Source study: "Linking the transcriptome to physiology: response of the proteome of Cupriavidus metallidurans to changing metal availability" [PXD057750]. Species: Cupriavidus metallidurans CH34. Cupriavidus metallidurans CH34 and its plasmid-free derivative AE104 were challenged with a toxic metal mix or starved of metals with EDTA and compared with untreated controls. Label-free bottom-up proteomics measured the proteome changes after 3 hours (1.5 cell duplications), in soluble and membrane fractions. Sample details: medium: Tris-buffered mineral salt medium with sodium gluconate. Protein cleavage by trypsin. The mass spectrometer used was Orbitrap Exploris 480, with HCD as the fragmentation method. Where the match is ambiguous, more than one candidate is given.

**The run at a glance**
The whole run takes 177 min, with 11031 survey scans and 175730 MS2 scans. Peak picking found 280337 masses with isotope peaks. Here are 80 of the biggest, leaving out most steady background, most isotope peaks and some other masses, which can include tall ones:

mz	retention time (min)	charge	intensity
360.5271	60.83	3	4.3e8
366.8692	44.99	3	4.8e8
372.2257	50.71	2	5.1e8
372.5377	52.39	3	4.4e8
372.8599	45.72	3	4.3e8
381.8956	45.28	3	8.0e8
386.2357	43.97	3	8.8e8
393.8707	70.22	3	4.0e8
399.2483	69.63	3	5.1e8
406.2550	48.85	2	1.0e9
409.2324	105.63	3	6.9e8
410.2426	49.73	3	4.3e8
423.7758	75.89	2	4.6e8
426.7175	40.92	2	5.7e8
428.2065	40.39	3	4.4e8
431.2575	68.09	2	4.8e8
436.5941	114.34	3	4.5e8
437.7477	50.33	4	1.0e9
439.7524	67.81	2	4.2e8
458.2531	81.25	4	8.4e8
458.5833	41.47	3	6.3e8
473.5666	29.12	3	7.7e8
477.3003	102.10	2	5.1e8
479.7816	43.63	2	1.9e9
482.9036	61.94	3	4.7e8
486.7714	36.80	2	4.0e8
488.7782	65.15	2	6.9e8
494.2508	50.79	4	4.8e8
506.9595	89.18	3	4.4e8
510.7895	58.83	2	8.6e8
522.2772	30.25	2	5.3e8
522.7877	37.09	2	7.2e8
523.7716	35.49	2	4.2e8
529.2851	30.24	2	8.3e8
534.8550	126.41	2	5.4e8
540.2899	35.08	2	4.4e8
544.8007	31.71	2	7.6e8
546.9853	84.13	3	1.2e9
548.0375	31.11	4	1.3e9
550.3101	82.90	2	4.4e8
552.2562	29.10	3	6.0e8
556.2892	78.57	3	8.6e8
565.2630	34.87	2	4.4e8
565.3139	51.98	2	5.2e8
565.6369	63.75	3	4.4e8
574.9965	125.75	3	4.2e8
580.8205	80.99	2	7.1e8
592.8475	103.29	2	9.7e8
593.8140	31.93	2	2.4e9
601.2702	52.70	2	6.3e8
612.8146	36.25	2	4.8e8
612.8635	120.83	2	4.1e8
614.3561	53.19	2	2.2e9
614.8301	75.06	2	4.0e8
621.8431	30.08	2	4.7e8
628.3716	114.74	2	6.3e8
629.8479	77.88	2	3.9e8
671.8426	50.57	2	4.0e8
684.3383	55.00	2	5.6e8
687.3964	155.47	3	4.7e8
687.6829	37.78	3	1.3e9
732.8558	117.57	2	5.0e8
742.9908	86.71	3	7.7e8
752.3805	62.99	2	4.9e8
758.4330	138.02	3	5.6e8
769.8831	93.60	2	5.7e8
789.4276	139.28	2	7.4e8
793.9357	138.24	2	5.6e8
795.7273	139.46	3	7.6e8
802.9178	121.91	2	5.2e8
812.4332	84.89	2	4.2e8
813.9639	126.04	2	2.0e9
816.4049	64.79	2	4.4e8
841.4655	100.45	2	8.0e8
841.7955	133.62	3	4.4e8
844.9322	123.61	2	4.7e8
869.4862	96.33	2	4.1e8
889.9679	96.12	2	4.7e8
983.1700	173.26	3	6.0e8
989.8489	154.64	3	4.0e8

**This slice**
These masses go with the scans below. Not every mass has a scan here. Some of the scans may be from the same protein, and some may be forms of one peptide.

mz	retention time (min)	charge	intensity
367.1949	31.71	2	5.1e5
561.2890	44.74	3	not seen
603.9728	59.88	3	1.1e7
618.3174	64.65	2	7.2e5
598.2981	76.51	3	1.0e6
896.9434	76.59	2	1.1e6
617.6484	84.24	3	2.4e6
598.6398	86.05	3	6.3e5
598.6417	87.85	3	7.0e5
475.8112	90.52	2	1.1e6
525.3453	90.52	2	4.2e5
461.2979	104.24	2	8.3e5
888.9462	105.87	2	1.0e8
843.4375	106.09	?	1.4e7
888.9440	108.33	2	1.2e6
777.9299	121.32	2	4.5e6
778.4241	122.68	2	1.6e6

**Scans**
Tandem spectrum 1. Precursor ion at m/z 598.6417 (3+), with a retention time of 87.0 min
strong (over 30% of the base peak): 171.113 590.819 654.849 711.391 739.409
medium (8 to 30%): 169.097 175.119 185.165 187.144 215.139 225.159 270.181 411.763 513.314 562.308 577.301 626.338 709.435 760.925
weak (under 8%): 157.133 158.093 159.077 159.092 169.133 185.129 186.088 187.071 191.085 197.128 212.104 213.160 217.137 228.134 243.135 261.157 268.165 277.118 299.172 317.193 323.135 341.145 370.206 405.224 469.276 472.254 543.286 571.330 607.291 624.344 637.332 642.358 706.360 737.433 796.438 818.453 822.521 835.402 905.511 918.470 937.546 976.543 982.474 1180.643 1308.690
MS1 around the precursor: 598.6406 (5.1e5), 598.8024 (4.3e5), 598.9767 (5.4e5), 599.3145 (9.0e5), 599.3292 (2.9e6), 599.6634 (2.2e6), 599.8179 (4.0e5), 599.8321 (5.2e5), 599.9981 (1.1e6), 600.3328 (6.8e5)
Ranking:
1. QGATLESMASLKPAFDK	0.90
From: Acetyl-CoA acetyltransferase (Acetoacetyl-CoA thiolase) (phaA, Q1LNN6)
Identified fragments: [(158.093, "a2"), (186.088, "b2"), (341.145, "b4-17"), (577.301, "y5"), (905.511, "y8"), (976.543, "y9")]

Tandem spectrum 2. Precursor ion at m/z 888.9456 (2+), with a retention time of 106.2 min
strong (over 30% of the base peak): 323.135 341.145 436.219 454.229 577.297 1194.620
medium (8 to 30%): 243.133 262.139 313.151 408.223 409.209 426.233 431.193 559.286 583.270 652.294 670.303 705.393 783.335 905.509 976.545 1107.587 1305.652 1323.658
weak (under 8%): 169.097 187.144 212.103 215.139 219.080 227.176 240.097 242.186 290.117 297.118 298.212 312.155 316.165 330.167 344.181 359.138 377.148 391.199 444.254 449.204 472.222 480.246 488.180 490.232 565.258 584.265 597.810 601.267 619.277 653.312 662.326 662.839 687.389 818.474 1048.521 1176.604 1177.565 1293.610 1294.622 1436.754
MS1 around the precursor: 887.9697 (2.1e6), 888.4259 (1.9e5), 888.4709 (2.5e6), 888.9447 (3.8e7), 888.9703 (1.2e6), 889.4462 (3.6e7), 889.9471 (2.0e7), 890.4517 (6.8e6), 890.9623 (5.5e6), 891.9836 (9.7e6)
Against scan 1, the neutral mass is about 17.03 Da lighter. The peaks in common include that scan's y5, y8 and y9.
Ranking:
1. [Gln->pyro-Glu]-QGATLESMASLKPAFDK	0.99
From: Acetyl-CoA acetyltransferase (Acetoacetyl-CoA thiolase) (phaA, Q1LNN6)
Identified fragments: [(169.097, "int(PA)"), (187.144, "int(TL-28)"), (212.103, "a3"), (215.139, "int(TL)"), (219.080, "int(SM)"), (240.097, "b3"), (242.186, "int(LK)"), (243.133, "int(LE)"), (262.139, "y2"), (290.117, "int(SMA)"), (312.155, "int(LES-18)"), (313.151, "a4"), (316.165, "int(PAF)"), (323.135, "b4-18"), (330.167, "int(LES)"), (341.145, "b4"), (344.181, "int(TLE)"), (377.148, "int(SMAS)"), (391.199, "y3-18"), (409.209, "y3"), (426.233, "a5"), (431.193, "int(PAFD)"), (436.219, "b5-18"), (444.254, "y8-18^2"), (454.229, "b5"), (480.246, "y4"), (559.286, "y5-18"), (565.258, "b6-18"), (577.297, "y5"), (583.270, "b6"), (597.810, "y11^2"), (652.294, "b7-18"), (670.303, "b7"), (705.393, "y6"), (783.335, "b8-18"), (818.474, "y7"), (905.509, "y8"), (976.545, "y9"), (1107.587, "y10"), (1176.604, "y11-18"), (1194.620, "y11"), (1305.652, "y12-18"), (1323.658, "y12"), (1436.754, "y13")]

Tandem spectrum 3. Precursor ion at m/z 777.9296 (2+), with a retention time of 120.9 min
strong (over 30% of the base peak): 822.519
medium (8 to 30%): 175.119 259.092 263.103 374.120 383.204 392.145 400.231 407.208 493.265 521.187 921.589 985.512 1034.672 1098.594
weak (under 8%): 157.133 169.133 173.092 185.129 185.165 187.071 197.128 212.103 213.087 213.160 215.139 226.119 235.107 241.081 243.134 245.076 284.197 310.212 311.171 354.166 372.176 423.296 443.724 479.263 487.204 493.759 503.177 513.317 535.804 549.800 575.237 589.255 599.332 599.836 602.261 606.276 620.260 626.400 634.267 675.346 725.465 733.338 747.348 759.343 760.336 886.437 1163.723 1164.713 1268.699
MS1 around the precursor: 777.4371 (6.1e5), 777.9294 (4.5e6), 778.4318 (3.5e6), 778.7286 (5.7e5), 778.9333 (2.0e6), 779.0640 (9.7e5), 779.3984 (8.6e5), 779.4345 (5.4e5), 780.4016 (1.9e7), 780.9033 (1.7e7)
Ranking:
1. FDEEIVPVLIPQR	0.99
From: Acetyl-CoA acetyltransferase (Acetoacetyl-CoA thiolase) (phaA, Q1LNN6)
Identified fragments: [(169.133, "int(VP-28)"), (175.119, "y1"), (185.165, "int(IV-28)"), (197.128, "int(VP)"), (213.160, "int(IV)"), (215.139, "int(EI-28)"), (226.119, "int(PQ)"), (235.107, "a2"), (241.081, "int(EE-18)"), (243.134, "int(EI)"), (245.076, "int(DE)"), (259.092, "int(EE)"), (263.103, "b2"), (310.212, "int(IVP)"), (354.166, "int(EEI-18)"), (372.176, "int(EEI)"), (374.120, "int(DEE)"), (383.204, "y3-17"), (392.145, "b3"), (400.231, "y3"), (423.296, "int(PVLI)"), (487.204, "int(DEEI)"), (503.177, "b4-18"), (513.317, "y4"), (521.187, "b4"), (606.276, "a5"), (626.400, "y5"), (634.267, "b5"), (725.465, "y6"), (733.338, "b6"), (822.519, "y7"), (921.589, "y8"), (1034.672, "y9"), (1163.723, "y10")]

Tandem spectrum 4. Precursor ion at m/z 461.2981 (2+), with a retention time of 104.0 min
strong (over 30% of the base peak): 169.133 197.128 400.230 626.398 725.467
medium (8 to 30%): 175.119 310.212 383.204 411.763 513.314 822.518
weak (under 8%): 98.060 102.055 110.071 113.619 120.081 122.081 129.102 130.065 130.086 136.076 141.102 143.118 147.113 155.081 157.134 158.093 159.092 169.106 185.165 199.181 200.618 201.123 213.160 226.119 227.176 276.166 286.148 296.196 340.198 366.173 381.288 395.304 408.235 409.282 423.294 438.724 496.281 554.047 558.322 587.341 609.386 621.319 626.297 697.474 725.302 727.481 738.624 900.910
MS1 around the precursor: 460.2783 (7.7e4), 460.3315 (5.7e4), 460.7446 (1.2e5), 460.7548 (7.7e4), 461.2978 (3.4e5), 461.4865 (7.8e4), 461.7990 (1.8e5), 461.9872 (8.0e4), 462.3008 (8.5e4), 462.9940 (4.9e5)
Relative to scan 3, this peptide measures about 633.26 Da lighter. Shared peaks include scan 3's y1, y3, y4, y5, y6 and y7.
Ranking:
1. VPVLIPQR	0.99
From: Acetyl-CoA acetyltransferase (Acetoacetyl-CoA thiolase) (phaA, Q1LNN6)
Identified fragments: [(158.093, "y1-17"), (169.133, "a2"), (175.119, "y1"), (185.165, "int(VL-28)"), (197.128, "b2"), (199.181, "int(LI-28)"), (213.160, "int(VL)"), (226.119, "int(PQ)"), (227.176, "int(LI)"), (286.148, "y2-17"), (296.196, "b3"), (310.212, "int(PVL)"), (381.288, "a4"), (383.204, "y3-17"), (400.230, "y3"), (409.282, "b4"), (411.763, "y7^2"), (423.294, "int(PVLI)"), (513.314, "y4"), (626.398, "y5"), (725.467, "y6"), (822.518, "y7")]

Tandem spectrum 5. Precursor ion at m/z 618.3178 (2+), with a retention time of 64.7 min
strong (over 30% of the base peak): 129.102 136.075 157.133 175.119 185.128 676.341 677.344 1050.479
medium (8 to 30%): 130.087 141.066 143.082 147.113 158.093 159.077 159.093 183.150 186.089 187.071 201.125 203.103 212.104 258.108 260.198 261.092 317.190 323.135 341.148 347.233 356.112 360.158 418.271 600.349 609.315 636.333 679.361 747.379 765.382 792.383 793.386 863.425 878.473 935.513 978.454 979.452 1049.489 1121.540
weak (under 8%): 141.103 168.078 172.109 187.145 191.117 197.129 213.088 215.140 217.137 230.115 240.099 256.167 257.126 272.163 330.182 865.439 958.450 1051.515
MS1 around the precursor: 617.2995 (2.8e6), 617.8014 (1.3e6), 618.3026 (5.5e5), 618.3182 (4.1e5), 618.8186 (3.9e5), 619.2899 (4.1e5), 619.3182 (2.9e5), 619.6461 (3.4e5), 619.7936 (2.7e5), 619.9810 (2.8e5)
Compared with scan 1, the neutral mass is about 558.28 Da lighter. Shared peaks include that scan's b2. Shifted by that mass: that scan's y8 to 347.233 (y3 here), y9 to 418.271 (y4 here).
Ranking:
1. QGATLESMASLK	0.99
From: Acetyl-CoA acetyltransferase (Acetoacetyl-CoA thiolase) (phaA, Q1LNN6)
Identified fragments: [(129.102, "y1-18"), (130.087, "y1-17"), (147.113, "y1"), (158.093, "a2"), (168.078, "b2-18"), (186.089, "b2"), (240.099, "b3-17"), (257.126, "b3"), (260.198, "y2"), (341.148, "b4-17"), (347.233, "y3"), (418.271, "y4"), (609.315, "precursor-18^2"), (636.333, "y6"), (747.379, "y7-18"), (765.382, "y7"), (878.473, "y8"), (958.450, "b10-18")]

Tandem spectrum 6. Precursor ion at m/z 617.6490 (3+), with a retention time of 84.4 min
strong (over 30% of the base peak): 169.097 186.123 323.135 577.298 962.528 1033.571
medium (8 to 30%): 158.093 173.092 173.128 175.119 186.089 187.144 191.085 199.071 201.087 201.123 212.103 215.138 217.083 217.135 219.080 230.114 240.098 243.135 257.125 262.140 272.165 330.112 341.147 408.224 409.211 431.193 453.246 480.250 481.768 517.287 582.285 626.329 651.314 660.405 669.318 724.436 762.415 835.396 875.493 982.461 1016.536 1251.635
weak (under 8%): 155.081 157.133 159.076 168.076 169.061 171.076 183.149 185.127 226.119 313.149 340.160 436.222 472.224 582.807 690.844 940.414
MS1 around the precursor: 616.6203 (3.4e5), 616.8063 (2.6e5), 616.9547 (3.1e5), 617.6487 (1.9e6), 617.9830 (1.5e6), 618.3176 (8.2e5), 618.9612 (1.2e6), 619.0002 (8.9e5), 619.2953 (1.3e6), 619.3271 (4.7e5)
Relative to scan 1, this peptide measures about 57.02 Da heavier. Shared peaks include that scan's b2 and y5. Moved by the same mass: that scan's y8 to 962.528, y9 to 1033.571.
Ranking:
1. QGATLESMASLK[Carbamidomethyl]PAFDK	0.90
From: Acetyl-CoA acetyltransferase (Acetoacetyl-CoA thiolase) (phaA, Q1LNN6)
Identified fragments: [(155.081, "int(AT-18)"), (158.093, "a2"), (159.076, "int(AS)"), (168.076, "b2-18"), (169.061, "b2-17"), (169.097, "int(PA)"), (173.092, "int(AT)"), (173.128, "int(SL-28)"), (186.089, "b2"), (187.144, "int(TL-28)"), (191.085, "int(SM-28)"), (199.071, "int(ES-18)"), (201.123, "int(SL)"), (212.103, "int(GAT-18)"), (215.138, "int(TL)"), (217.083, "int(ES)"), (219.080, "int(SM)"), (230.114, "int(GAT)"), (240.098, "b3-17"), (243.135, "int(LE)"), (257.125, "b3"), (262.140, "y2"), (340.160, "b4-18"), (341.147, "b4-17"), (409.211, "y3"), (431.193, "int(PAFD)"), (453.246, "b5-18"), (480.250, "y4"), (481.768, "y8^2"), (517.287, "y9^2"), (577.298, "y5"), (582.285, "b6-18"), (582.807, "y10^2"), (626.329, "y11^2"), (669.318, "b7-18"), (690.844, "y12^2"), (762.415, "y6"), (875.493, "y7"), (962.528, "y8"), (1016.536, "y9-17"), (1033.571, "y9"), (1251.635, "y11")]

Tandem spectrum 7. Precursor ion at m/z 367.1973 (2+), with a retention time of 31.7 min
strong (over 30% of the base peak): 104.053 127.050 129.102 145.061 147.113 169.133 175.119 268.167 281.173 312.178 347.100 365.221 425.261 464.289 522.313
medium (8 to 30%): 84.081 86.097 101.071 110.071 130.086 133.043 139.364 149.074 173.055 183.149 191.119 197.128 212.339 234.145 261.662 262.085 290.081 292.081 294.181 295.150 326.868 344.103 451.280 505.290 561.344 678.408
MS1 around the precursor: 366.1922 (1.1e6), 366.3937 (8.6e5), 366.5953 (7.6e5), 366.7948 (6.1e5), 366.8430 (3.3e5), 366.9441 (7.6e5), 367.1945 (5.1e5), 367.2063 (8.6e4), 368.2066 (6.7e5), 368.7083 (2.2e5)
Ranking:
1. GDPVAFK	0.99
From: Acetyl-CoA acetyltransferase (Acetoacetyl-CoA thiolase) (phaA, Q1LNN6)
Identified fragments: [(84.081, "imm. K-17"), (129.102, "y1-18"), (130.086, "y1-17"), (145.061, "a2"), (147.113, "y1"), (173.055, "b2"), (268.167, "int(PVA)"), (281.173, "y5^2"), (294.181, "y2"), (365.221, "y3"), (464.289, "y4"), (561.344, "y5")]

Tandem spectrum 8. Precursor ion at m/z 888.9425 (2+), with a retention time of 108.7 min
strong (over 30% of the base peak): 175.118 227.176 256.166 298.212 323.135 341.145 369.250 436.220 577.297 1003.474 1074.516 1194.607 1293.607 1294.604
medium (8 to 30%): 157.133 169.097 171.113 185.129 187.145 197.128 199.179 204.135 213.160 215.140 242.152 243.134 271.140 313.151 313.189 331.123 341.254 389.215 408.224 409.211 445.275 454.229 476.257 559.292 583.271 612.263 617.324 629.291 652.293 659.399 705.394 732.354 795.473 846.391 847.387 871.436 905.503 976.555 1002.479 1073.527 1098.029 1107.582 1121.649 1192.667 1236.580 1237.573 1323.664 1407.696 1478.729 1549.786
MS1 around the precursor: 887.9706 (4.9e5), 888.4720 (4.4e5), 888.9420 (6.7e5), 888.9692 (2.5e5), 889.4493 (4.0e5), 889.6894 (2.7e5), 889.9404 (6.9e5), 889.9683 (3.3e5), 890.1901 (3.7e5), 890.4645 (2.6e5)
Same precursor as scan 2, but 3 min later. The peaks in common include that scan's y3, y5, y6, y8, y9, y10, y11 and y12.
Ranking:
1. [Gln->pyro-Glu]-QGATLESMASLKPAFDK	0.99
From: Acetyl-CoA acetyltransferase (Acetoacetyl-CoA thiolase) (phaA, Q1LNN6)
Identified fragments: [(313.151, "a4"), (323.135, "b4-18"), (341.145, "b4"), (409.211, "y3"), (436.220, "b5-18"), (454.229, "b5"), (559.292, "y5-18"), (577.297, "y5"), (583.271, "b6"), (652.293, "b7-18"), (705.394, "y6"), (905.503, "y8"), (976.555, "y9"), (1107.582, "y10"), (1194.607, "y11"), (1323.664, "y12")]
Probably co-isolated: ILAAIGYAGVNDLDVDR (2+), giving y1 175.118, b2 227.176, b3 298.212, b4 369.250, y3 389.215, y5 617.324, y6 732.354, y7 846.391, y9 1002.479, y10 1073.527, y11 1236.580, y12 1293.607

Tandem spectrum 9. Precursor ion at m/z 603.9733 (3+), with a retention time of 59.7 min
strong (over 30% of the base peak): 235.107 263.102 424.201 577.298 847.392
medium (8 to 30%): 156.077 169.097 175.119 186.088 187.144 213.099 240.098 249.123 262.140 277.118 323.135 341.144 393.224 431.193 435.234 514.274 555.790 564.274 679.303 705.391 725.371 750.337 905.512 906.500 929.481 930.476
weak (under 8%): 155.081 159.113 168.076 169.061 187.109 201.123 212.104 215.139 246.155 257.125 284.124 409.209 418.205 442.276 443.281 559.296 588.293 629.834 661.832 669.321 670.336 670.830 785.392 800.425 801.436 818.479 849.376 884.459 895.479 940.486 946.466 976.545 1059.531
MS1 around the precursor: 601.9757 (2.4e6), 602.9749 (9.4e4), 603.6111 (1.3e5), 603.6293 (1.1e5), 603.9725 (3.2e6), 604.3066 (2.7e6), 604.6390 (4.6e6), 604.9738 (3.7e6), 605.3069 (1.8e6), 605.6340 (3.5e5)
Relative to scan 1, this peptide measures about 15.99 Da heavier. Recurring here: that scan's b2, y5, y8 and y9.
Ranking:
1. QGATLESM[Oxidation]ASLKPAFDK	0.99
From: Acetyl-CoA acetyltransferase (Acetoacetyl-CoA thiolase) (phaA, Q1LNN6)
Identified fragments: [(168.076, "b2-18"), (169.061, "b2-17"), (186.088, "b2"), (240.098, "b3-17"), (257.125, "b3"), (262.140, "y2"), (341.144, "b4-17"), (409.209, "y3"), (431.193, "int(PAFD)"), (559.296, "y5-18"), (577.298, "y5"), (669.321, "b7-18"), (670.336, "y12^2"), (705.391, "y6"), (818.479, "y7"), (905.512, "y8"), (976.545, "y9")]

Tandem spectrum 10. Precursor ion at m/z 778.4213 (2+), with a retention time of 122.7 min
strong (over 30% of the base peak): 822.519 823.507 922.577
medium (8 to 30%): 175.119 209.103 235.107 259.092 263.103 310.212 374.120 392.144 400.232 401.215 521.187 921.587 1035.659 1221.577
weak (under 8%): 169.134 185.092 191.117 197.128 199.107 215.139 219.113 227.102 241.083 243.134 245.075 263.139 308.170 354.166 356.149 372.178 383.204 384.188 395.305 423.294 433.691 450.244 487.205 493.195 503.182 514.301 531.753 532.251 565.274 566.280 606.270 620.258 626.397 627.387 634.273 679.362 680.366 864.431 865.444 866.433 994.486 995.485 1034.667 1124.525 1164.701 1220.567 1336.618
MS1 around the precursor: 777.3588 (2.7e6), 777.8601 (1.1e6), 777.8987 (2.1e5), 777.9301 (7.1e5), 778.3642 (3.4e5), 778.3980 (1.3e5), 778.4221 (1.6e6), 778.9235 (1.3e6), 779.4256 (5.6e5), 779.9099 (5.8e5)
Against scan 3, this peptide measures about 0.98 Da heavier. Shared peaks include scan 3's b2, b3, b4, b5 and y1. Shifted by that mass: that scan's y3 to 401.215, y4 to 514.301, y5 to 627.387, y7 to 823.507, y8 to 922.577.
Ranking:
1. FDEEIVPVLIPQ[Deamidated]R	0.98
From: Acetyl-CoA acetyltransferase (Acetoacetyl-CoA thiolase) (phaA, Q1LNN6)
Identified fragments: [(169.134, "int(VP-28)"), (175.119, "y1"), (197.128, "int(VP)"), (199.107, "int(PQ[Deamidated]-28)"), (215.139, "int(EI-28)"), (227.102, "int(PQ[Deamidated])"), (235.107, "a2"), (241.083, "int(EE-18)"), (243.134, "int(EI)"), (245.075, "int(DE)"), (259.092, "int(EE)"), (263.103, "b2"), (310.212, "int(IVP)"), (354.166, "int(EEI-18)"), (372.178, "int(EEI)"), (374.120, "int(DEE)"), (383.204, "y3-18"), (384.188, "y3-17"), (392.144, "b3"), (401.215, "y3"), (423.294, "int(PVLI)"), (487.205, "int(DEEI)"), (493.195, "a4"), (503.182, "b4-18"), (514.301, "y4"), (521.187, "b4"), (627.387, "y5"), (634.273, "b5"), (823.507, "y7"), (922.577, "y8"), (1035.659, "y9"), (1164.701, "y10")]

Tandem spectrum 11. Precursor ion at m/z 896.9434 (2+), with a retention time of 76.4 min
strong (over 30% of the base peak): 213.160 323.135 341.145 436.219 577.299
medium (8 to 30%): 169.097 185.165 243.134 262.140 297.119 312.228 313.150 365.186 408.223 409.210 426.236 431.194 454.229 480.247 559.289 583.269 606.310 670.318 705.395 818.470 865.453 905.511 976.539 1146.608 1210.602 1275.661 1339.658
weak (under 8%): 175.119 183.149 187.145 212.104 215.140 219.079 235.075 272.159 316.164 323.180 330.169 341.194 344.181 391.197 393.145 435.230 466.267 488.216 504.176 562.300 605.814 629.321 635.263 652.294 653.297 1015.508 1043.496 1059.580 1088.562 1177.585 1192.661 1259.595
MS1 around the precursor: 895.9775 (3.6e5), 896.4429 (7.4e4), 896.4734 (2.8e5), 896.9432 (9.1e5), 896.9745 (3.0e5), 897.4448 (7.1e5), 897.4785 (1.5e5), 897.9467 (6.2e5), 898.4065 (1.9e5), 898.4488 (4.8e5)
Relative to scan 2, the neutral mass is about 16.00 Da heavier. The peaks in common include that scan's y2, y3, y4, y5, y6, y7, y8 and y9. Shifted by that mass, divided by the ion's charge: that scan's y11 to 1210.602, y11^2 to 605.814, y12 to 1339.658.
Ranking:
1. [Gln->pyro-Glu]-QGATLESM[Oxidation]ASLKPAFDK	0.99
From: Acetyl-CoA acetyltransferase (Acetoacetyl-CoA thiolase) (phaA, Q1LNN6)
Identified fragments: [(169.097, "int(PA)"), (187.145, "int(TL-28)"), (212.104, "a3"), (215.140, "int(TL)"), (219.079, "int(M[Oxidation]A)"), (235.075, "int(SM[Oxidation])"), (243.134, "int(LE)"), (262.140, "y2"), (272.159, "int(ASL)"), (313.150, "a4"), (316.164, "int(PAF)"), (323.135, "b4-18"), (330.169, "int(LES)"), (341.145, "b4"), (344.181, "int(TLE)"), (391.197, "y3-18"), (393.145, "int(SM[Oxidation]AS)"), (409.210, "y3"), (426.236, "a5"), (431.194, "int(PAFD)"), (436.219, "b5-18"), (454.229, "b5"), (480.247, "y4"), (559.289, "y5-18"), (562.300, "y10^2"), (577.299, "y5"), (583.269, "b6"), (605.814, "y11^2"), (606.310, "y11^2 iso1"), (652.294, "b7-18"), (670.318, "b7"), (705.395, "y6"), (818.470, "y7"), (905.511, "y8"), (976.539, "y9"), (1059.580, "y10-64"), (1210.602, "y11"), (1275.661, "y12-64"), (1339.658, "y12")]

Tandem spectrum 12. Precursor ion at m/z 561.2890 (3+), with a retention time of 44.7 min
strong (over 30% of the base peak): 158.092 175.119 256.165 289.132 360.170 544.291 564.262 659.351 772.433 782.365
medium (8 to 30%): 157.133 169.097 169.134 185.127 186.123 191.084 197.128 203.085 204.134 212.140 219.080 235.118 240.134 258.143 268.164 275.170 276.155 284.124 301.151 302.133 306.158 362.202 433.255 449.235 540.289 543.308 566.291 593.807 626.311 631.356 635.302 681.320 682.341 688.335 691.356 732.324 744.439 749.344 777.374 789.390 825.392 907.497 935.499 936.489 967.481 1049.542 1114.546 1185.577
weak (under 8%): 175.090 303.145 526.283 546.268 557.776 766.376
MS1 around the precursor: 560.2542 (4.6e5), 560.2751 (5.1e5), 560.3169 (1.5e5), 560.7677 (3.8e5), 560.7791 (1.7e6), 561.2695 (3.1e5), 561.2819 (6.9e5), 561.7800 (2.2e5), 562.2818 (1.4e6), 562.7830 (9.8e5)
Ranking:
1. KGDPVAFK[Carbamidomethyl]TDEYVR	0.90
From: Acetyl-CoA acetyltransferase (Acetoacetyl-CoA thiolase) (phaA, Q1LNN6)
Identified fragments: [(158.092, "y1-17"), (169.097, "b2-17"), (175.119, "y1"), (186.123, "b2"), (240.134, "b5-18^2"), (268.164, "int(PVA)"), (284.124, "b3-17"), (301.151, "b3"), (557.776, "y8^2"), (566.291, "y4"), (681.320, "y5"), (682.341, "y11-18^2"), (691.356, "y11^2"), (777.374, "y13^2"), (782.365, "y6"), (967.481, "y7"), (1114.546, "y8"), (1185.577, "y9")]

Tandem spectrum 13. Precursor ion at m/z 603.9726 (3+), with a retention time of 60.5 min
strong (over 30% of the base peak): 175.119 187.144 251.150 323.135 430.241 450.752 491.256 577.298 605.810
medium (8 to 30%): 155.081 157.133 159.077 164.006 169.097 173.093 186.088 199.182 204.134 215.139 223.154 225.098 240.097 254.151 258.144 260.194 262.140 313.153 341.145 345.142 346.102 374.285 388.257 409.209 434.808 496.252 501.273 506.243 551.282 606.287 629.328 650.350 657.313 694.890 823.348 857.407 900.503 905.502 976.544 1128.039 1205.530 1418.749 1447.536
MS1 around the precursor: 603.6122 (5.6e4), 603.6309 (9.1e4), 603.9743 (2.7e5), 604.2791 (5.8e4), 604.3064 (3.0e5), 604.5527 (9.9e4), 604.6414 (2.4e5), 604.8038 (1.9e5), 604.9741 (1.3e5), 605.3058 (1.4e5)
The same precursor as scan 9. Recurring here: scan 9's b2, y2, y3, y5, y8 and y9.
Ranking:
1. QGATLESM[Oxidation]ASLKPAFDK	0.90
From: Acetyl-CoA acetyltransferase (Acetoacetyl-CoA thiolase) (phaA, Q1LNN6)
Identified fragments: [(186.088, "b2"), (240.097, "b3-17"), (262.140, "y2"), (341.145, "b4-17"), (409.209, "y3"), (577.298, "y5"), (605.810, "y11^2"), (905.502, "y8"), (976.544, "y9")]

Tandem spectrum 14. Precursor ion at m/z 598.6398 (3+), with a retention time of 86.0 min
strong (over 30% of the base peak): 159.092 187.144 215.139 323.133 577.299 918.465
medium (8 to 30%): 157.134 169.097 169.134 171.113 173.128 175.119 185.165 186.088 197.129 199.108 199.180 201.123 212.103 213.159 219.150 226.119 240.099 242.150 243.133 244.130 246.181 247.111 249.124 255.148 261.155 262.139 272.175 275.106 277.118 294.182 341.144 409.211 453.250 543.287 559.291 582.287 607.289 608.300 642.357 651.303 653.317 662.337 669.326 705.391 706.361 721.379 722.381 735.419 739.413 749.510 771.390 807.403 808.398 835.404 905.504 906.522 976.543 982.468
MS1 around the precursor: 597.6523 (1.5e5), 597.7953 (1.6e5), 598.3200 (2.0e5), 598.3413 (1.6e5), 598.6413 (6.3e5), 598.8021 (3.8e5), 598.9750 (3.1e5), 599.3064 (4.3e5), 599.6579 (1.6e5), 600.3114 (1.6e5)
The same precursor as scan 1. Recurring here: that scan's b2, y5, y8 and y9.
Ranking:
1. QGATLESMASLKPAFDK	0.99
From: Acetyl-CoA acetyltransferase (Acetoacetyl-CoA thiolase) (phaA, Q1LNN6)
Identified fragments: [(186.088, "b2"), (240.099, "b3-17"), (244.130, "y2-18"), (262.139, "y2"), (341.144, "b4-17"), (409.211, "y3"), (453.250, "y8^2"), (559.291, "y5-18"), (577.299, "y5"), (582.287, "b6-18"), (653.317, "y12-18^2"), (662.337, "y12^2"), (669.326, "b7-18"), (705.391, "y6"), (905.504, "y8"), (976.543, "y9")]

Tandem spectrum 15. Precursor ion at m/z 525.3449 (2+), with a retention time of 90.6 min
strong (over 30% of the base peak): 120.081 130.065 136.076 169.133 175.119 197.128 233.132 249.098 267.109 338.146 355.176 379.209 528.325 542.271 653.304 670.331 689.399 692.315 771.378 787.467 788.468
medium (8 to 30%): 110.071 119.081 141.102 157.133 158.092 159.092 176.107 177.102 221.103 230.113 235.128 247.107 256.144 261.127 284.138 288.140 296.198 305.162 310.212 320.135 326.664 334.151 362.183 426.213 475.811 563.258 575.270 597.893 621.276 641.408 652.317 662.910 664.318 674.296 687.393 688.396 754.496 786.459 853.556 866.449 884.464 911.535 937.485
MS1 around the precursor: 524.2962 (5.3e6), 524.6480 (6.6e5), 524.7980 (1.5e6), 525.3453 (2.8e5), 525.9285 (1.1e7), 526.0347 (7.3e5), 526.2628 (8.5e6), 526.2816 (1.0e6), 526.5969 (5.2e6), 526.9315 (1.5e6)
Against scan 4, this peptide measures about 128.09 Da heavier. Shared peaks include that scan's b2 and b3. Moved by the same mass, divided by the ion's charge: that scan's y3 to 528.325 (y4 here), y4 to 641.408 (y5 here), y5 to 754.496 (y6 here), y6 to 853.556 (y7 here), y7^2 to 475.811 (y8^2 here).
Ranking:
1. VPVLIPQRK	0.80
2. another sequence or form	0.20
From: Acetyl-CoA acetyltransferase (Acetoacetyl-CoA thiolase) (phaA, Q1LNN6), if the peptide is right
Identified fragments: [(169.133, "a2"), (197.128, "b2"), (296.198, "b3"), (475.811, "y8^2"), (528.325, "y4"), (641.408, "y5"), (754.496, "y6"), (853.556, "y7")]

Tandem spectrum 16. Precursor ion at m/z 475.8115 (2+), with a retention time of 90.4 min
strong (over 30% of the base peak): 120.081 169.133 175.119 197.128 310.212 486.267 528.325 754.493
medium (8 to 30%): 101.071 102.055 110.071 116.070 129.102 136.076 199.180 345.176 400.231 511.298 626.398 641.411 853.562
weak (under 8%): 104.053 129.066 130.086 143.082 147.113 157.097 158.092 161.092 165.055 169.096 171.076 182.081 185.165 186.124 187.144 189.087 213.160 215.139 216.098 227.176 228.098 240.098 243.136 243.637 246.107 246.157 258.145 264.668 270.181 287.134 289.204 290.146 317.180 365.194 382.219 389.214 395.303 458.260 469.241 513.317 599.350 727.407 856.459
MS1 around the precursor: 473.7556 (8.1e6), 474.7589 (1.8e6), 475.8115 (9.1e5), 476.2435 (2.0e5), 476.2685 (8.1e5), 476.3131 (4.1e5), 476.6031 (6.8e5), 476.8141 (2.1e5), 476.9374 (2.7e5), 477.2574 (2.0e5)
Ranking:
1. PVLIPQRK	0.99
From: Acetyl-CoA acetyltransferase (Acetoacetyl-CoA thiolase) (phaA, Q1LNN6)
Identified fragments: [(101.071, "imm. Q"), (129.102, "y1-18"), (130.086, "y1-17"), (147.113, "y1"), (169.133, "a2"), (185.165, "int(VL-28)"), (197.128, "b2"), (199.180, "int(LI-28)"), (213.160, "int(VL)"), (227.176, "int(LI)"), (264.668, "y4^2"), (310.212, "b3"), (382.219, "int(PQR)"), (511.298, "y4-17"), (528.325, "y4"), (641.411, "y5"), (754.493, "y6"), (853.562, "y7")]

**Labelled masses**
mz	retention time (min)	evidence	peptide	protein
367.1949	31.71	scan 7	GDPVAFK	phaA
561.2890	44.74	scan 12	KGDPVAFK[Carbamidomethyl]TDEYVR	phaA
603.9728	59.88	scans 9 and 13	QGATLESM[Oxidation]ASLKPAFDK	phaA
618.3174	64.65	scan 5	QGATLESMASLK	phaA
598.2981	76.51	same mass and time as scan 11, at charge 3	[Gln->pyro-Glu]-QGATLESM[Oxidation]ASLKPAFDK	phaA
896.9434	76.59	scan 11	[Gln->pyro-Glu]-QGATLESM[Oxidation]ASLKPAFDK	phaA
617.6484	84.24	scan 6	QGATLESMASLK[Carbamidomethyl]PAFDK	phaA
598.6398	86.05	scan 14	QGATLESMASLKPAFDK	phaA
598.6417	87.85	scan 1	QGATLESMASLKPAFDK	phaA
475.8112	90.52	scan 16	PVLIPQRK	phaA
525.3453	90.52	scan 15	VPVLIPQRK (uncertain)	phaA, if the peptide is right
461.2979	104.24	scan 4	VPVLIPQR	phaA
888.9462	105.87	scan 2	[Gln->pyro-Glu]-QGATLESMASLKPAFDK	phaA
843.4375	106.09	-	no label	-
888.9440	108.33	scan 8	[Gln->pyro-Glu]-QGATLESMASLKPAFDK	phaA
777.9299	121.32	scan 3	FDEEIVPVLIPQR	phaA
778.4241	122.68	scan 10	FDEEIVPVLIPQ[Deamidated]R	phaA

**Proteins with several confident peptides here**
- Scans 1, 2, 3, 4, 5, 6, 7, 8, 9, 10, 11, 12, 13, 14 and 16: 7 peptides of Acetyl-CoA acetyltransferase (Acetoacetyl-CoA thiolase) (phaA, Q1LNN6). These scans cover residues 195-238 of its 393 residues. Scan 15 may belong here too.